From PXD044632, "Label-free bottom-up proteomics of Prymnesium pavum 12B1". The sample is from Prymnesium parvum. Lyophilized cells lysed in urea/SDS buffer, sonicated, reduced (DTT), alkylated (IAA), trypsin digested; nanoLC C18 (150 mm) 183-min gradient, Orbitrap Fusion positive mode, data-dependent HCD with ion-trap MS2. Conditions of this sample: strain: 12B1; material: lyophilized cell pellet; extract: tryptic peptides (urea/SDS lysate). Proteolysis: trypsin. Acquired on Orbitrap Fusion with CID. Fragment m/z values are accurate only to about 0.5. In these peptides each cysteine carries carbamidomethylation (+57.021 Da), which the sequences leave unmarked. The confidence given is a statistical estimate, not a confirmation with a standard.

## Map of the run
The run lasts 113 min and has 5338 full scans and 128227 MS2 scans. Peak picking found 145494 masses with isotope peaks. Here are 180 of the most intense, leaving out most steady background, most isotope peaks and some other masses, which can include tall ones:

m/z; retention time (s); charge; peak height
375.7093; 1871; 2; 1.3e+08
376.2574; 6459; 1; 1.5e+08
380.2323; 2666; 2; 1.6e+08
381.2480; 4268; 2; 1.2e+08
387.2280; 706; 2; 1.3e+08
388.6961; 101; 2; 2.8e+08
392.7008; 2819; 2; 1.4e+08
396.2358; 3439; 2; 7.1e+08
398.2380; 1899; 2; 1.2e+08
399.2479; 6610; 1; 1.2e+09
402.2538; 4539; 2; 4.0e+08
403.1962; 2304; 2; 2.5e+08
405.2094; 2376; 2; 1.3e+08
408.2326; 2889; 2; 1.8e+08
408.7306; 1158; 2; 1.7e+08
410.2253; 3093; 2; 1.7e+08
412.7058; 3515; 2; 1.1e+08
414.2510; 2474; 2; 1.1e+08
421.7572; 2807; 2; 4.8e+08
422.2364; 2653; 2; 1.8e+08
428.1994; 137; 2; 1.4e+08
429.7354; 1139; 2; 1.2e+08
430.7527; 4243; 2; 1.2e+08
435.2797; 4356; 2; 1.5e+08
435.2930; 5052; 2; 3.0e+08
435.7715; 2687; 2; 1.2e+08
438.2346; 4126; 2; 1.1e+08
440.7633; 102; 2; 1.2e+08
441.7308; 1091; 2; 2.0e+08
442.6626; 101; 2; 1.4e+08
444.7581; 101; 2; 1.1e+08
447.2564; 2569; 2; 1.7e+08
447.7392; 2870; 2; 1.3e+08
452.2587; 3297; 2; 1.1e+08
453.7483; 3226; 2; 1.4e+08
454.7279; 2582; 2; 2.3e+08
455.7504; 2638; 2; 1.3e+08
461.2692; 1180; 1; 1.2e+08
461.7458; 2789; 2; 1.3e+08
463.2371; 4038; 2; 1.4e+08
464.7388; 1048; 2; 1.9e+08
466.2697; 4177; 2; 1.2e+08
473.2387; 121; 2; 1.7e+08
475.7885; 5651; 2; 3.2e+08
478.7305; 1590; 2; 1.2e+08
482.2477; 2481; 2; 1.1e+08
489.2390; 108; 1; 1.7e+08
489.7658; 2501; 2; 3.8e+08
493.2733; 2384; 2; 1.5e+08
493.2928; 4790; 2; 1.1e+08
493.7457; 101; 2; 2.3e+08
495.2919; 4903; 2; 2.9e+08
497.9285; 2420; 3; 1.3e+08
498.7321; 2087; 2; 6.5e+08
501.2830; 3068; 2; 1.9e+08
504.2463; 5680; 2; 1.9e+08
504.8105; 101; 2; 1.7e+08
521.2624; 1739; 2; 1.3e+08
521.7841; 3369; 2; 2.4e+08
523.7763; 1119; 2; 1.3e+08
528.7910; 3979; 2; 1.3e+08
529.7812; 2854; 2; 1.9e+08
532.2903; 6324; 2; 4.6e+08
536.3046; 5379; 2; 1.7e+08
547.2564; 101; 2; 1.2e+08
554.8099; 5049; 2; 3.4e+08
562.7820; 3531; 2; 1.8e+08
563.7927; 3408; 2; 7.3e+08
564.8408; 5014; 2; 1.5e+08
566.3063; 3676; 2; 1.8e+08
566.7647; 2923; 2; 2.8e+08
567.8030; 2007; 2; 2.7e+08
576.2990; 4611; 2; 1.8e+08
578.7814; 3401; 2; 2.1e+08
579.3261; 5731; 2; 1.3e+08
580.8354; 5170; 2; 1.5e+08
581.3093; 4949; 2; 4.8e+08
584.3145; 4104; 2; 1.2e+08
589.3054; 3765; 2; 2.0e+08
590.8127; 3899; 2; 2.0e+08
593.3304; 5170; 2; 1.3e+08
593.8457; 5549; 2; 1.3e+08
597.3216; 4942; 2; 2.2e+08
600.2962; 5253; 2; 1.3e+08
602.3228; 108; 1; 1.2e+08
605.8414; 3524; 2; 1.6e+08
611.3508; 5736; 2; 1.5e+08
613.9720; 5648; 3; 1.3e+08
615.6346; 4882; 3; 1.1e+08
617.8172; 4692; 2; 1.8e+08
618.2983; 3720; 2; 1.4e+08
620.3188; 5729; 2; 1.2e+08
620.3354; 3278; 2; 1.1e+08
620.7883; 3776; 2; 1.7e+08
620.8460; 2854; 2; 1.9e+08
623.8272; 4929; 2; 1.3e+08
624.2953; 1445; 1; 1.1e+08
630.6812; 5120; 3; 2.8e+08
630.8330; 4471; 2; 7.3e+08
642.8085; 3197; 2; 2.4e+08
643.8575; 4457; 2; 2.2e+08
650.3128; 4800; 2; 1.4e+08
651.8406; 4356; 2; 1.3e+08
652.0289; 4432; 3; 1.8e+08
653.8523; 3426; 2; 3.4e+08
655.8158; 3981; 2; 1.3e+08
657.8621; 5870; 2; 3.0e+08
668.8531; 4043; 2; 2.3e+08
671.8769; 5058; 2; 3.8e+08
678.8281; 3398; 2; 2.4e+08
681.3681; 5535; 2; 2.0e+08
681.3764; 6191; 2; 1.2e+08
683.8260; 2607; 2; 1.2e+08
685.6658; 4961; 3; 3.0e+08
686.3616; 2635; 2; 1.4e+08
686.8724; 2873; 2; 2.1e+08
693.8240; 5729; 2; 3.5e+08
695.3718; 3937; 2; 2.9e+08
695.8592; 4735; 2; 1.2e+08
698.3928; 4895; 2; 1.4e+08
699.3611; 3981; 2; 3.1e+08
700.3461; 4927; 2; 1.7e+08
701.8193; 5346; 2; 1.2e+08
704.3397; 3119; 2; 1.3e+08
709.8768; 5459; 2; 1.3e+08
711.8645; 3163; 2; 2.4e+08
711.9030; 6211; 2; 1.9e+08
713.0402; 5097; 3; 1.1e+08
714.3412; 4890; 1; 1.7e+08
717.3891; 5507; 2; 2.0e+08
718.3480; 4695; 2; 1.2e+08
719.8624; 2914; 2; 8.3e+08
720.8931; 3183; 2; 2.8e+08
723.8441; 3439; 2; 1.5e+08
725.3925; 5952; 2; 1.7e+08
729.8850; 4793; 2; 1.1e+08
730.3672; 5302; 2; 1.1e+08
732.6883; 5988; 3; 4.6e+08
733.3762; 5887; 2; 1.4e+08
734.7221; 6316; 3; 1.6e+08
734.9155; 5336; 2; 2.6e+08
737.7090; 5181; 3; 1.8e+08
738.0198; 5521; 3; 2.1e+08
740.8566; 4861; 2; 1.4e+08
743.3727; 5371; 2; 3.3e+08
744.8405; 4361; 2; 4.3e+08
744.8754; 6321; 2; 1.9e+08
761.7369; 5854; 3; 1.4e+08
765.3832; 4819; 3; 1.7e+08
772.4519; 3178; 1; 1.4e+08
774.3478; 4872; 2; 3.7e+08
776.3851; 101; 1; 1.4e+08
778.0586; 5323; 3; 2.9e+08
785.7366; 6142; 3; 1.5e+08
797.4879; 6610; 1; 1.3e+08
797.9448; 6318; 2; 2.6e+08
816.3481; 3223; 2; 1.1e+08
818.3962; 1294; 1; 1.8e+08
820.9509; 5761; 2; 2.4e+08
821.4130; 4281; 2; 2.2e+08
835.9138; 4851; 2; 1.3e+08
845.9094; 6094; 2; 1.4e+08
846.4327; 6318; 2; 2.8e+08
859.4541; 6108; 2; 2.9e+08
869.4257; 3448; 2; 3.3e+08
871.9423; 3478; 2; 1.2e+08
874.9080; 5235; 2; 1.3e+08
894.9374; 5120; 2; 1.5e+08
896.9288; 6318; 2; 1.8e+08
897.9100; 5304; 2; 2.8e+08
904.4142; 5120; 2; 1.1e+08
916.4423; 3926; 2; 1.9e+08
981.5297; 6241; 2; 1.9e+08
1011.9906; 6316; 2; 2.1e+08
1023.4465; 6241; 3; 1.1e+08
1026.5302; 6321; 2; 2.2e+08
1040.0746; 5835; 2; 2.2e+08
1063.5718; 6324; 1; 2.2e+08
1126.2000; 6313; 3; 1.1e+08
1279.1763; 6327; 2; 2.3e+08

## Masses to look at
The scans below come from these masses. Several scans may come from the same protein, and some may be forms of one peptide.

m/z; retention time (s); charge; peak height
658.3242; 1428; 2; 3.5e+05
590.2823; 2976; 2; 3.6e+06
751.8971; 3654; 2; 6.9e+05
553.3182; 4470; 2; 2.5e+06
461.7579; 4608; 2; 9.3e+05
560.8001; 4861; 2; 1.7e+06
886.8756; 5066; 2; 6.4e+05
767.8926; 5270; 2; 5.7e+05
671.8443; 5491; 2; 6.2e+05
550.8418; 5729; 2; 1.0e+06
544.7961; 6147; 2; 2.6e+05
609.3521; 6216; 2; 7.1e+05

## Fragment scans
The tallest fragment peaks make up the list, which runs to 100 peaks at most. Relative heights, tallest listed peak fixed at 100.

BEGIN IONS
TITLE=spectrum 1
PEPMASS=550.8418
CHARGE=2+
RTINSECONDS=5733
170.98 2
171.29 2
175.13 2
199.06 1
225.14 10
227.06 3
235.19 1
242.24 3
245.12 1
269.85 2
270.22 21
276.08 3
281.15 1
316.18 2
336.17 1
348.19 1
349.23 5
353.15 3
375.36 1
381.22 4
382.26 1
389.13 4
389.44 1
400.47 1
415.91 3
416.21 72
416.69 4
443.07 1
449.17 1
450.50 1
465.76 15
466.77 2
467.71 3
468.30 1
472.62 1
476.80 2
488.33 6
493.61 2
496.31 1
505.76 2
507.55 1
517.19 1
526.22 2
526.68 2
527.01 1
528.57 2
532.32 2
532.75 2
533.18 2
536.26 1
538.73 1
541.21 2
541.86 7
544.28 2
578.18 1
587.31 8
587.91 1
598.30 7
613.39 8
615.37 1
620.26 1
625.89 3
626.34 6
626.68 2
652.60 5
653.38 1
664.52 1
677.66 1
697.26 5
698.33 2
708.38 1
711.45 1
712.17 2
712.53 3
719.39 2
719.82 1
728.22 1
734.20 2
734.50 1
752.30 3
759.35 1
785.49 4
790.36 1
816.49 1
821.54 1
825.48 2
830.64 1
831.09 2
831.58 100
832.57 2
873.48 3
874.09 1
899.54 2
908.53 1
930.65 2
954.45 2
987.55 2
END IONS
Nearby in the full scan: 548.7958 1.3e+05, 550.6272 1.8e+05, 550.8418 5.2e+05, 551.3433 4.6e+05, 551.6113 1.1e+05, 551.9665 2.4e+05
Peptide matches:
1) LGVPFVVITR	99%
Ions assigned:
175.13	y(1)
276.08	y(2)
389.13	y(3)
488.33	y(4)
587.31	y(5)
831.58	y(7)
416.21	y(7)(2+)
465.76	y(8)(2+)
270.22	b(3)
613.39	b(6)
712.53	b(7)
825.48	b(8)
349.23	b(4)-H2O
242.24	a(3)
541.86	p-H2O(2+)
832.57	y(7) isotope

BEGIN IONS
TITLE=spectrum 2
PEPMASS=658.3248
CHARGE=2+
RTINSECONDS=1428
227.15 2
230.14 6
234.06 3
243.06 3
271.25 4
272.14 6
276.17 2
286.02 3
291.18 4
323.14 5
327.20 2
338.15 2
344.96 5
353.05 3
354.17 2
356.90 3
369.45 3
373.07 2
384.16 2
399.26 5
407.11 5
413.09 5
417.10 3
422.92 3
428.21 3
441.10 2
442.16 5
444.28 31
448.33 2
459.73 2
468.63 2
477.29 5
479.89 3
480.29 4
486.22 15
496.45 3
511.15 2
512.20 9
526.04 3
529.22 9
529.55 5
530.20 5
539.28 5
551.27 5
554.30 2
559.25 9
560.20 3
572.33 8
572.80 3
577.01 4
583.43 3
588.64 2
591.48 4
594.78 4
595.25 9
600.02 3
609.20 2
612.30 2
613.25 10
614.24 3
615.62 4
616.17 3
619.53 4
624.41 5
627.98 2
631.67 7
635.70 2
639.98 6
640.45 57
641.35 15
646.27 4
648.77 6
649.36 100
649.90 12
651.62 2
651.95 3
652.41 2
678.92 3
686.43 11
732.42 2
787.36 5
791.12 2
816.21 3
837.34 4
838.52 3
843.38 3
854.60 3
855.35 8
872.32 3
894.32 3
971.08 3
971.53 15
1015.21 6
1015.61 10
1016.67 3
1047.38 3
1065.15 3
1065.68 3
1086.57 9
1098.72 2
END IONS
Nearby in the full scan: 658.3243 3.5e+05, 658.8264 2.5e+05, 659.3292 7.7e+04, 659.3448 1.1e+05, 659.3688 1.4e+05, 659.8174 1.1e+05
Peptide matches:
1) QTDPSTNQPLSK	99%
Ions assigned:
444.28	y(4)
572.33	y(5)
686.43	y(6)
787.36	y(7)
971.53	y(9)
486.22	y(9)(2+)
1086.57	y(10)
230.14	b(2)
442.16	b(4)
529.22	b(5)
872.32	b(8)
554.30	y(5)-H2O
327.20	b(3)-H2O
511.15	b(5)-H2O
512.20	b(5)-NH3
612.30	b(6)-H2O
613.25	b(6)-NH3
855.35	b(8)-NH3
649.36	p-H2O(2+)
614.24	b(6)-NH3 isotope

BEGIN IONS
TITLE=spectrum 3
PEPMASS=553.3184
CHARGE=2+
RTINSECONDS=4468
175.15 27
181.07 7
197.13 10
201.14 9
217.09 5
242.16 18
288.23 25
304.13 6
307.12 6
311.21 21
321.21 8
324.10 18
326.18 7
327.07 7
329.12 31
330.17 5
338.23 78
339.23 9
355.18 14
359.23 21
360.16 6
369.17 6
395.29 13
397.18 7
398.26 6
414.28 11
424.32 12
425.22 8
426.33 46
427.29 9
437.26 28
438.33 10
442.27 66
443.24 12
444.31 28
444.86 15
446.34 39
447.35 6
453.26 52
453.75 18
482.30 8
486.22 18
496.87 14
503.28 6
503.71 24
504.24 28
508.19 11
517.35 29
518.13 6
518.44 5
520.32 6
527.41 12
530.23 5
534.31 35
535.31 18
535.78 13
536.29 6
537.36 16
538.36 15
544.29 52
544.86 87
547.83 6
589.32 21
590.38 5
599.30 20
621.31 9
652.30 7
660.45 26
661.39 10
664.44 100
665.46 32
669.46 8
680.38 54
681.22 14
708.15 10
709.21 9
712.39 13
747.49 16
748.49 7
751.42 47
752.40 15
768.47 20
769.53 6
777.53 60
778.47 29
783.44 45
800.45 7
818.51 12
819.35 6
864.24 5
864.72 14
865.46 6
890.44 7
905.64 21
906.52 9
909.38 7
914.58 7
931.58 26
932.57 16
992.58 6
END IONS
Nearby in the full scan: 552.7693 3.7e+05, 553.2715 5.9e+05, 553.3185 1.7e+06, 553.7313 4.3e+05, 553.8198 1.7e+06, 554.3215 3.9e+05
Peptide matches:
1) AAVLAYASAIR	99%
Ions assigned:
175.15	y(1)
288.23	y(2)
359.23	y(3)
446.34	y(4)
517.35	y(5)
680.38	y(6)
751.42	y(7)
482.30	y(9)(2+)
242.16	b(3)
355.18	b(4)
426.33	b(5)
589.32	b(6)
660.45	b(7)
747.49	b(8)
818.51	b(9)
931.58	b(10)
800.45	b(9)-H2O
544.29	p-H2O(2+)
360.16	y(3) isotope
427.29	b(5) isotope
447.35	y(4) isotope
590.38	b(6) isotope
661.39	b(7) isotope
681.22	y(6) isotope
748.49	b(8) isotope
752.40	y(7) isotope
819.35	b(9) isotope
932.57	b(10) isotope

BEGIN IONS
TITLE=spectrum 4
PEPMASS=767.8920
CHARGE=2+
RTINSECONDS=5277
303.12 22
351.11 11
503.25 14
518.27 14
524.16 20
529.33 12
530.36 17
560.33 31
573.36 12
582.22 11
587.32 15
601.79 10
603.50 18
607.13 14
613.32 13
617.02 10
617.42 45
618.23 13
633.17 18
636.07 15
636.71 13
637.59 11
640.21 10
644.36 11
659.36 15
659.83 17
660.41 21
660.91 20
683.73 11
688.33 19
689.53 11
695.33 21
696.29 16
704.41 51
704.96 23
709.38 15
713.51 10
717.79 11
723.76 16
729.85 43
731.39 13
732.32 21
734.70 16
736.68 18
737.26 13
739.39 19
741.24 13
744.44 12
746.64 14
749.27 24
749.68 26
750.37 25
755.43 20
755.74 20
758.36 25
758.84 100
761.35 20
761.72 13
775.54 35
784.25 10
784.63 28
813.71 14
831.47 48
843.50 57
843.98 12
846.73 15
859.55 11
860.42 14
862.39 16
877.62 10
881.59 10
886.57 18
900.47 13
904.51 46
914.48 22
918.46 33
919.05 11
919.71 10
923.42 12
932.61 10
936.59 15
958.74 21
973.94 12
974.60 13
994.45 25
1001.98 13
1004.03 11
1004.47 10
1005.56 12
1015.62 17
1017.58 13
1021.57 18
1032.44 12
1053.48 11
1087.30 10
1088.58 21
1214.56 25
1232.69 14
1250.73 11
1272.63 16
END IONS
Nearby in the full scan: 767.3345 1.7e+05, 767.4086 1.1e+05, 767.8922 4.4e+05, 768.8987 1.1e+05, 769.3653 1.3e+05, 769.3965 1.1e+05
Peptide matches:
1) AIFDALEASGGTVGAR	99%
Ions assigned:
303.12	y(3)
503.25	y(5)
560.33	y(6)
617.42	y(7)
704.41	y(8)
775.54	y(9)
904.51	y(10)
1017.58	y(11)
1088.58	y(12)
518.27	b(5)
831.47	b(8)
918.46	b(9)
1232.69	b(13)
613.32	b(6)-H2O
900.47	b(9)-H2O
758.84	p-H2O(2+)
618.23	y(7) isotope

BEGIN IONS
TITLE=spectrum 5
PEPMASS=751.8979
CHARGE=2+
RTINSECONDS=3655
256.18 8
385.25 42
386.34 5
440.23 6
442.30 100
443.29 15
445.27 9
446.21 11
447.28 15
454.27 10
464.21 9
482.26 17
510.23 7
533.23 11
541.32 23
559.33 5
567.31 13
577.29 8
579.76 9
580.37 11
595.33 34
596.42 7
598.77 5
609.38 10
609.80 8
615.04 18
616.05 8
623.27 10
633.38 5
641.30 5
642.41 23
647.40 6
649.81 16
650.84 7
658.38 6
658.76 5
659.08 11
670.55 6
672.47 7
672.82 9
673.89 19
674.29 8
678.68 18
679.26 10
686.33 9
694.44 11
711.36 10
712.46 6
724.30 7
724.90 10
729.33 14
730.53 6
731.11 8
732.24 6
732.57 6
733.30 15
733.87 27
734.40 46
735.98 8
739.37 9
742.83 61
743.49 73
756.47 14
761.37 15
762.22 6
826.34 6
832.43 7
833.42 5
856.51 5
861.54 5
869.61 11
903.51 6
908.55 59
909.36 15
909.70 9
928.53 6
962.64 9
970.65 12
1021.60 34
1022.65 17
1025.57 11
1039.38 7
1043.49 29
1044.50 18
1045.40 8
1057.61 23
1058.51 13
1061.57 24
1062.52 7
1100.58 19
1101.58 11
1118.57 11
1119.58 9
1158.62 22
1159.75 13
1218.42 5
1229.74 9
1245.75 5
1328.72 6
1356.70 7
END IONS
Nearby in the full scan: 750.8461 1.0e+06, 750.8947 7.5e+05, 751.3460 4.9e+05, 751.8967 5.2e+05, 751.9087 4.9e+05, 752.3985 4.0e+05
Peptide matches:
1) GVTSHIFNTVGSGVK	99%
Ions assigned:
447.28	y(5)
647.40	y(7)
761.37	y(8)
908.55	y(9)
1021.60	y(10)
1158.62	y(11)
1245.75	y(12)
673.89	y(13)(2+)
482.26	b(5)
595.33	b(6)
856.51	b(8)
1356.70	b(14)
464.21	b(5)-H2O
577.29	b(6)-H2O
724.30	b(7)-H2O
454.27	a(5)
567.31	a(6)
742.83	p-H2O(2+)
596.42	b(6) isotope
762.22	y(8) isotope
909.36	y(9) isotope
1022.65	y(10) isotope
1159.75	y(11) isotope

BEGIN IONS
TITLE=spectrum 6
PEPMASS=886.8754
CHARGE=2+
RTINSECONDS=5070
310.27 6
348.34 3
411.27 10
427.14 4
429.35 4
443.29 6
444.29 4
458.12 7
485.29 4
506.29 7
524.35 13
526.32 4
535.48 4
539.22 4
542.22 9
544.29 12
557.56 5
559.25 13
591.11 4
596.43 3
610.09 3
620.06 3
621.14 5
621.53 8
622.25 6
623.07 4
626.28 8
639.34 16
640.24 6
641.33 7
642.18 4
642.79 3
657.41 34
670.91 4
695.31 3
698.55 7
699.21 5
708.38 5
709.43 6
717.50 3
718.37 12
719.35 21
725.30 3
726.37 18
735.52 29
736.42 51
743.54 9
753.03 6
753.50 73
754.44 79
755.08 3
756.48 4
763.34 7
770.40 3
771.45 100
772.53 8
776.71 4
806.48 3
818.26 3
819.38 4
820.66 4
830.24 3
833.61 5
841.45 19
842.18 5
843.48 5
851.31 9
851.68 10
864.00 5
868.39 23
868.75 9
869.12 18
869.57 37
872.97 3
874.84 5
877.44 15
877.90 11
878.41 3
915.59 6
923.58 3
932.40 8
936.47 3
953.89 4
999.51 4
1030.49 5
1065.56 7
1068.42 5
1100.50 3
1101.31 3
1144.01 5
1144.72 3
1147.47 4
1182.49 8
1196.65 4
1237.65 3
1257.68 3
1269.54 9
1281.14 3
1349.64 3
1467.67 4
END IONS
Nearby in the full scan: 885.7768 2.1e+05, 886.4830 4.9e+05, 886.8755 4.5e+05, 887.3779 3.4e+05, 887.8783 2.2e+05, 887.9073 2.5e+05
Peptide matches:
1) GYDPASNGGISFDDAMR	98%
Ions assigned:
754.44	y(6)
841.45	y(7)
1068.42	y(10)
1182.49	y(11)
1269.54	y(12)
719.35	y(14)(2+)
591.11	b(6)
819.38	b(9)
932.40	b(10)
1467.67	b(15)
936.47	y(8)-H2O
877.90	p-H2O(2+)

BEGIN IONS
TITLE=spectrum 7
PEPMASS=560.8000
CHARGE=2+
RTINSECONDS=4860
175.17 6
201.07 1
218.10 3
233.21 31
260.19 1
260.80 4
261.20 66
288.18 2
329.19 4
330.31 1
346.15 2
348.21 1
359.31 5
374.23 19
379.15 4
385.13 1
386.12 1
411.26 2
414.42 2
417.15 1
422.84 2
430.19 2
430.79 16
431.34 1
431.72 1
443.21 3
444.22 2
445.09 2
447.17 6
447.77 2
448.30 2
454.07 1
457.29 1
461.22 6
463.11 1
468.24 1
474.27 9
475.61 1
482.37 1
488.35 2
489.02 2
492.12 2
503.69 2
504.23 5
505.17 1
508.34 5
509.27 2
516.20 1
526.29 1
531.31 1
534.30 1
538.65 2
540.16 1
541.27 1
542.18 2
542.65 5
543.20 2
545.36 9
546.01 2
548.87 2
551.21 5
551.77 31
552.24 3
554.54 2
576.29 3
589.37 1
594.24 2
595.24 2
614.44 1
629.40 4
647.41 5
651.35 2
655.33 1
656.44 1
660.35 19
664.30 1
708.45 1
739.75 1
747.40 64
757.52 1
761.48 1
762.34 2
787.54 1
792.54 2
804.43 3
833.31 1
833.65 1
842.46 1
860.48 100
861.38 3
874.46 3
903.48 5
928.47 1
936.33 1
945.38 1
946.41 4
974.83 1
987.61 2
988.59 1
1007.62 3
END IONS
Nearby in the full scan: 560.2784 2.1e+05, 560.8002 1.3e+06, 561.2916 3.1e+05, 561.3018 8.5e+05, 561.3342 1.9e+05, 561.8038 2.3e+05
Peptide matches:
1) LFISDADALR	99%
Ions assigned:
175.17	y(1)
359.31	y(3)
474.27	y(4)
545.36	y(5)
660.35	y(6)
747.40	y(7)
860.48	y(8)
430.79	y(8)(2+)
1007.62	y(9)
261.20	b(2)
374.23	b(3)
461.22	b(4)
576.29	b(5)
647.41	b(6)
762.34	b(7)
946.41	b(9)
443.21	b(4)-H2O
629.40	b(6)-H2O
233.21	a(2)
551.77	p-H2O(2+)
861.38	y(8) isotope

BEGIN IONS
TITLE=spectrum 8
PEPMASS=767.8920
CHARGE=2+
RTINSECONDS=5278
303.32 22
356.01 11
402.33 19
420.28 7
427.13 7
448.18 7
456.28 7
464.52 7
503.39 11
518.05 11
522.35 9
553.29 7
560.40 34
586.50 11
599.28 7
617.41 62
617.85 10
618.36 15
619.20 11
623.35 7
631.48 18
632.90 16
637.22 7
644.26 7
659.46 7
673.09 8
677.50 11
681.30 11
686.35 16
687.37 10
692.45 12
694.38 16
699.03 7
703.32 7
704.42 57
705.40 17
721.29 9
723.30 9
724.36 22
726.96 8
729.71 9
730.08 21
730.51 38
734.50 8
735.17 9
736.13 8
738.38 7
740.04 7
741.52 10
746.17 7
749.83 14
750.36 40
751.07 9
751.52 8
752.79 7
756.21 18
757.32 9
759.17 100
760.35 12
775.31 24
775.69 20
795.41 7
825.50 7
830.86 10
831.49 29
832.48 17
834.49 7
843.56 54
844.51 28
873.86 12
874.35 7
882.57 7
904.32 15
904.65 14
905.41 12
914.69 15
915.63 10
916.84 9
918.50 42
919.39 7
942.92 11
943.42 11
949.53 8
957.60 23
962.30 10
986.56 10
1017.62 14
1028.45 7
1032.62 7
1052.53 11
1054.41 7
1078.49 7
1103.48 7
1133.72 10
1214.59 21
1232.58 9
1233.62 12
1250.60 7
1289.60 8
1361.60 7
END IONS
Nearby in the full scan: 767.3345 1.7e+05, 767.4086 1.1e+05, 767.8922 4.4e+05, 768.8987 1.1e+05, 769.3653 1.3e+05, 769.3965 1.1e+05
The same precursor as scan 4 and at about the same time. Recurring here: scan 4's b(13), y(3), y(5), y(6), y(7), y(8), y(10) and y(11).
Peptide matches:
1) AIFDALEASGGTVGAR	99%
Ions assigned:
303.32	y(3)
402.33	y(4)
503.39	y(5)
560.40	y(6)
617.41	y(7)
704.42	y(8)
904.65	y(10)
1017.62	y(11)
631.48	b(6)
831.49	b(8)
918.50	b(9)
1032.62	b(11)
1133.72	b(12)
1232.58	b(13)
1289.60	b(14)
957.60	b(10)-H2O
1214.59	b(13)-H2O
759.17	p-H2O(2+)
705.40	y(8) isotope
832.48	b(8) isotope
919.39	b(9) isotope

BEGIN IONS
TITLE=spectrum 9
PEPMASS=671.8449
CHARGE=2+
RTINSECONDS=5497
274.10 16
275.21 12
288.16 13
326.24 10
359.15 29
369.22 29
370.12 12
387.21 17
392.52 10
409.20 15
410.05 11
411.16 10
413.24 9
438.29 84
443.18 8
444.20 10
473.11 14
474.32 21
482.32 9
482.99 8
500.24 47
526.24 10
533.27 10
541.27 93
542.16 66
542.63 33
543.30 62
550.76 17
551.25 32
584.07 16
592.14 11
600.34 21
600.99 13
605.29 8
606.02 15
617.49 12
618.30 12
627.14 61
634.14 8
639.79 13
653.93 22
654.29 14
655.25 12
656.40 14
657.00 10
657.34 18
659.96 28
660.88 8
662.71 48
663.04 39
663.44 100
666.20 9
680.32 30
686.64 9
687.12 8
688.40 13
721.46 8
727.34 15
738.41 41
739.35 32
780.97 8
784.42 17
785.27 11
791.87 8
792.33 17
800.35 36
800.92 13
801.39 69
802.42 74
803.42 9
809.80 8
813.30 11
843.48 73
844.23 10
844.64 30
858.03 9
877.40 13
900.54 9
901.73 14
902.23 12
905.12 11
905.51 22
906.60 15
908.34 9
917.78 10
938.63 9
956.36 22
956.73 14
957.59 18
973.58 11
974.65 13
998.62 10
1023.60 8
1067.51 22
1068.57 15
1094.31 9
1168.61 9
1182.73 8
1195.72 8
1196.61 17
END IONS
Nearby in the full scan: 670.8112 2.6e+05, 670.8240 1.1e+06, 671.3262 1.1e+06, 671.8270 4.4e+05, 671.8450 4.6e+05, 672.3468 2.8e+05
Peptide matches:
1) ASDILYELYQK	99%
Ions assigned:
438.29	y(3)
551.25	y(4)
680.32	y(5)
843.48	y(6)
956.36	y(7)
274.10	b(3)
387.21	b(4)
500.24	b(5)
792.33	b(7)
905.51	b(8)
1196.61	b(10)
533.27	y(4)-H2O
369.22	b(4)-H2O
482.32	b(5)-H2O
359.15	a(4)
662.71	p-H2O(2+)
906.60	b(8) isotope

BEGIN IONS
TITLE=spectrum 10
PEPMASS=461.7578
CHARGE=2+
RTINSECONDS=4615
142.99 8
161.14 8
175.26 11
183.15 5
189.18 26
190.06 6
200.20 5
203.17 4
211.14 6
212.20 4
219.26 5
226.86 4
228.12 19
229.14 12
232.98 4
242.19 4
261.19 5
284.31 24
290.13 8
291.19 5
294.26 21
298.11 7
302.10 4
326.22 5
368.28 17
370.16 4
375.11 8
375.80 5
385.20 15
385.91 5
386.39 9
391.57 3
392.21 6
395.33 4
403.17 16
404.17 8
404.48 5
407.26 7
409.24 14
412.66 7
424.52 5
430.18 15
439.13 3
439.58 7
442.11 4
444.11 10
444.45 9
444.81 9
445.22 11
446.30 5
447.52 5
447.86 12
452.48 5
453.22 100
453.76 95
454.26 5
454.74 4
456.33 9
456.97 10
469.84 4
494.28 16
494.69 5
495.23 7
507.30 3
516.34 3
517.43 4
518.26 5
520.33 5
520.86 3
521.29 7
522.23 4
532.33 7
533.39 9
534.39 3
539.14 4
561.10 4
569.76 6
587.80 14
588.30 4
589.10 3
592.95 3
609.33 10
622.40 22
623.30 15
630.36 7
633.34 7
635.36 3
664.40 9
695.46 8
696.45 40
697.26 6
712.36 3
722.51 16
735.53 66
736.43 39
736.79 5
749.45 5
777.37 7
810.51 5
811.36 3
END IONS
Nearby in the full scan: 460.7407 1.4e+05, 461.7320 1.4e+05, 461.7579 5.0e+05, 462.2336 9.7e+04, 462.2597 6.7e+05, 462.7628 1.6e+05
Peptide matches: unknown

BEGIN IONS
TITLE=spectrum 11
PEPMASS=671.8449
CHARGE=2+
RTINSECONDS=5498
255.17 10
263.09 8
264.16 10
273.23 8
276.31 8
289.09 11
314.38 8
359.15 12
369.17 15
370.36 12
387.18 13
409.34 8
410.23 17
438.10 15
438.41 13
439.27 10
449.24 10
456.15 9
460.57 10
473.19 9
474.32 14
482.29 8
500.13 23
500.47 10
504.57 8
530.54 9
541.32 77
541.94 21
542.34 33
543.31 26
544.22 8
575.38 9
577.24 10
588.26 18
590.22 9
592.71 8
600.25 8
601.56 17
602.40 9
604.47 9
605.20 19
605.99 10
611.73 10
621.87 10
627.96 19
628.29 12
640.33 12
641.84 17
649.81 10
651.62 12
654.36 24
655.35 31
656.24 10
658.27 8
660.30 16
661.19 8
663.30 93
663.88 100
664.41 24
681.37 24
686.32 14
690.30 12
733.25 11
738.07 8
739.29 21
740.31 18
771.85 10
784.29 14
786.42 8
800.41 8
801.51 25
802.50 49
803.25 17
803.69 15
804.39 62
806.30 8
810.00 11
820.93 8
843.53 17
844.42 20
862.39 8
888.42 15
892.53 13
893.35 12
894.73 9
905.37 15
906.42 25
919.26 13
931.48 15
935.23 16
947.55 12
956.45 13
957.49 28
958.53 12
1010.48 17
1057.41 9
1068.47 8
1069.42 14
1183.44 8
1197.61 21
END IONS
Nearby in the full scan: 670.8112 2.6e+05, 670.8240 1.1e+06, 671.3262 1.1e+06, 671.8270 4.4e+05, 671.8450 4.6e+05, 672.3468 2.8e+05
The same precursor as scan 9 and at about the same time. Shared peaks include that scan's b(4), b(5), b(8), y(3), y(6) and y(7).
Peptide matches:
1) ASDILYELYQK	90%
Ions assigned:
438.10	y(3)
843.53	y(6)
956.45	y(7)
1069.42	y(8)
387.18	b(4)
500.13	b(5)
905.37	b(8)
1068.47	b(9)
369.17	b(4)-H2O
482.29	b(5)-H2O
359.15	a(4)

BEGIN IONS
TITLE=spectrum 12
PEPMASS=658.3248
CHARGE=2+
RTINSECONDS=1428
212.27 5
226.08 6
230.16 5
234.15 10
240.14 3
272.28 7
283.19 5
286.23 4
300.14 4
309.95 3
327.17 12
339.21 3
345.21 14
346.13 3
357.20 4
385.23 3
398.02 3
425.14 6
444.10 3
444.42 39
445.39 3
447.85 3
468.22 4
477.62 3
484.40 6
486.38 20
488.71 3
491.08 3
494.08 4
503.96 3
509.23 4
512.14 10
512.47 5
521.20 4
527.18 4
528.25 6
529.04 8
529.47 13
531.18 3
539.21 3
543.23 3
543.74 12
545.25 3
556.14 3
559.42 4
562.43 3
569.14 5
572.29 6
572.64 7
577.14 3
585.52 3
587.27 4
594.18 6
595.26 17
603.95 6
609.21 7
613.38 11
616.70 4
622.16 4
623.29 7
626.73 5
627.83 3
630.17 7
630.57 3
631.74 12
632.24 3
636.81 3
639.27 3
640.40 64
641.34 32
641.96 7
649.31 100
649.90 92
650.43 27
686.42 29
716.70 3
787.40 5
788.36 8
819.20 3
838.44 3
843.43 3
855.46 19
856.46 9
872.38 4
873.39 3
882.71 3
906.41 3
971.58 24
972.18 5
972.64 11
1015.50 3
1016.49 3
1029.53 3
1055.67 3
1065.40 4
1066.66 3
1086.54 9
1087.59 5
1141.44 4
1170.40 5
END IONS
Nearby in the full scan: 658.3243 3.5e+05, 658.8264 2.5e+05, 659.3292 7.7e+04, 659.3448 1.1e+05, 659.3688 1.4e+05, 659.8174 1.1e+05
Same precursor as scan 2 and at about the same time. The peaks in common include that scan's b(8), y(4), y(5), y(6), y(7), y(9), y(9)(2+) and y(10).
Peptide matches:
1) QTDPSTNQPLSK	99%
Ions assigned:
234.15	y(2)
444.42	y(4)
572.29	y(5)
686.42	y(6)
787.40	y(7)
971.58	y(9)
486.38	y(9)(2+)
1086.54	y(10)
543.74	y(10)(2+)
230.16	b(2)
345.21	b(3)
872.38	b(8)
327.17	b(3)-H2O
425.14	b(4)-NH3
512.14	b(5)-NH3
613.38	b(6)-NH3
855.46	b(8)-NH3
649.31	p-H2O(2+)
445.39	y(4) isotope
1087.59	y(10) isotope

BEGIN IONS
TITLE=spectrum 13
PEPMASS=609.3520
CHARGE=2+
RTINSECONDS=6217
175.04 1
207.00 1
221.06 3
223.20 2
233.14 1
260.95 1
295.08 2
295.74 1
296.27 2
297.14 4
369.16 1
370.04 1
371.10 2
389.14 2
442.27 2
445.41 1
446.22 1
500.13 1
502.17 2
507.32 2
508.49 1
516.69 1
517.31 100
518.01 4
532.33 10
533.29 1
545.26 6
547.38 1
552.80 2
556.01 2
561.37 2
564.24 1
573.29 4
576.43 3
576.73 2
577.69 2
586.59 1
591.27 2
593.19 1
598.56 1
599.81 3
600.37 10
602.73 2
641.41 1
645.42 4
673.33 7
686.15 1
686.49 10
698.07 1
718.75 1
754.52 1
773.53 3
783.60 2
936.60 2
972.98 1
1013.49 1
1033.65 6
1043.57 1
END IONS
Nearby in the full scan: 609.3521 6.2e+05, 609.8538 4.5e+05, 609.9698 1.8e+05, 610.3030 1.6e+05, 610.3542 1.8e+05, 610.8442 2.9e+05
Peptide matches:
1) LAPYQIPFLR	99%
Ions assigned:
532.33	y(4)
645.42	y(5)
773.53	y(6)
1033.65	y(8)
517.31	y(8)(2+)
573.29	b(5)
686.49	b(6)
600.37	p-H2O(2+)
533.29	y(4) isotope

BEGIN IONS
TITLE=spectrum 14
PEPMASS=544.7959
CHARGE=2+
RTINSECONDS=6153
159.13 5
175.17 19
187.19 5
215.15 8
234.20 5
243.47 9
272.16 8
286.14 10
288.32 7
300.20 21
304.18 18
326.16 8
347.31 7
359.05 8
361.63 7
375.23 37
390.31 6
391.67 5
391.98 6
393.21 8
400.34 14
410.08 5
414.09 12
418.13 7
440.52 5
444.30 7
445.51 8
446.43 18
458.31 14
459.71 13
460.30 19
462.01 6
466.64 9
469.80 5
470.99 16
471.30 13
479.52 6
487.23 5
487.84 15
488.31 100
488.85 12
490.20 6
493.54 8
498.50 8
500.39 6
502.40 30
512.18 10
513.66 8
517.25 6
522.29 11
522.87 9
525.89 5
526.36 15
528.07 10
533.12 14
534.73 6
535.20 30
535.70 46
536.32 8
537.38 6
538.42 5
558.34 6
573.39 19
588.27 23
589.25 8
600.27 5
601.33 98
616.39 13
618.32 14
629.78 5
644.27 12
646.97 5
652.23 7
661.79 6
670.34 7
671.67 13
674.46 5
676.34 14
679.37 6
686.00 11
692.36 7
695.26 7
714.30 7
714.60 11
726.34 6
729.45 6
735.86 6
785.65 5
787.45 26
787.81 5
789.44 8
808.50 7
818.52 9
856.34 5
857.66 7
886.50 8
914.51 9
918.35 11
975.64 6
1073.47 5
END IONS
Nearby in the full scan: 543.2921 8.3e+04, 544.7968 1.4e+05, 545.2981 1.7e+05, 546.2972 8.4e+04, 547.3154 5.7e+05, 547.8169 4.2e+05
Peptide matches:
1) LGMWLLAER	99%
Ions assigned:
175.17	y(1)
304.18	y(2)
375.23	y(3)
488.31	y(4)
787.45	y(6)
918.35	y(7)
459.71	y(7)(2+)
975.64	y(8)
914.51	b(8)
286.14	y(2)-H2O
471.30	y(4)-NH3
573.39	a(5)
886.50	a(8)
601.33	y(5) or b(5)
535.70	p-H2O(2+)
159.13	immonium W

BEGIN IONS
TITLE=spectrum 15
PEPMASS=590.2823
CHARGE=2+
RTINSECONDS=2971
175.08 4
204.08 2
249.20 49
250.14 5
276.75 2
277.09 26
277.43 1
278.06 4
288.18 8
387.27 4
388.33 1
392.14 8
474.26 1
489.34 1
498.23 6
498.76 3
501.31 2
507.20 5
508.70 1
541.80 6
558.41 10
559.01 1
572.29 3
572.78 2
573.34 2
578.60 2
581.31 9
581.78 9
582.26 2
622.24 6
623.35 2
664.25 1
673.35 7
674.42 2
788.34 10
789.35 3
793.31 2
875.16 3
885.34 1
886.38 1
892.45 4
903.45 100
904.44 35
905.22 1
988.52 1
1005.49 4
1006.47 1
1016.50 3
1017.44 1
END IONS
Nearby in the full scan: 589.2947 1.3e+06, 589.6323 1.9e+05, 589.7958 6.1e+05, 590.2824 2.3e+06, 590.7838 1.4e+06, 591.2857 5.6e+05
Peptide matches:
1) YIDDDGNVIR	99%
Ions assigned:
175.08	y(1)
288.18	y(2)
387.27	y(3)
501.31	y(4)
558.41	y(5)
673.35	y(6)
788.34	y(7)
903.45	y(8)
1016.50	y(9)
277.09	b(2)
392.14	b(3)
507.20	b(4)
622.24	b(5)
793.31	b(7)
892.45	b(8)
1005.49	b(9)
249.20	a(2)
581.31	p-H2O(2+)
388.33	y(3) isotope
623.35	b(5) isotope
674.42	y(6) isotope
789.35	y(7) isotope
904.44	y(8) isotope
1006.47	b(9) isotope
1017.44	y(9) isotope

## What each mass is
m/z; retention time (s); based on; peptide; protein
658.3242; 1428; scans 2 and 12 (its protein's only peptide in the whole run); QTDPSTNQPLSK; U-box domain-containing protein (A0AB34JQ26) (rests on one peptide)
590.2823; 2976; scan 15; YIDDDGNVIR; Protochlorophyllide reductase (A0AB34KCA2)
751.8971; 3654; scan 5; GVTSHIFNTVGSGVK; Protochlorophyllide reductase (A0AB34KCA2)
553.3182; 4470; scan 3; AAVLAYASAIR; Inosine/uridine-preferring nucleoside hydrolase domain-containing protein (A0AB34J855)
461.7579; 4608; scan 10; unassigned; -
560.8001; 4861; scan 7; LFISDADALR; Rubisco LSMT substrate-binding domain-containing protein (A0AB34JX58)
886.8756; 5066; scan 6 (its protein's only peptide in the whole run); GYDPASNGGISFDDAMR; Thiol-disulfide oxidoreductase DCC (A0AB34JR18) (rests on one peptide)
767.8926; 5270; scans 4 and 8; AIFDALEASGGTVGAR; Inosine/uridine-preferring nucleoside hydrolase domain-containing protein (A0AB34J855)
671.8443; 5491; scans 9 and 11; ASDILYELYQK; Inosine/uridine-preferring nucleoside hydrolase domain-containing protein (A0AB34J855)
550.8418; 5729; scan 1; LGVPFVVITR; Inosine/uridine-preferring nucleoside hydrolase domain-containing protein (A0AB34J855)
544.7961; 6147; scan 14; LGMWLLAER; Rubisco LSMT substrate-binding domain-containing protein (A0AB34JX58)
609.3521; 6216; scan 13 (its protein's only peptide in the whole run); LAPYQIPFLR; Uncharacterized protein (A0AB34JY92) (rests on one peptide)

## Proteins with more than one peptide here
- Scans 1, 3, 4, 8, 9 and 11: 4 peptides of Inosine/uridine-preferring nucleoside hydrolase domain-containing protein (AB1Y20_003615, A0AB34J855). These scans cover residues 261-270, 500-510, 553-563 and 676-691 of its 882 residues.
- Scans 5 and 15: 2 peptides of Protochlorophyllide reductase (AB1Y20_001813, A0AB34KCA2). These scans cover residues 178-192 and 316-325 of its 340 residues.
- Scans 7 and 14: 2 peptides of Rubisco LSMT substrate-binding domain-containing protein (AB1Y20_020348, A0AB34JX58). These scans cover residues 54-63 and 116-124 of its 487 residues.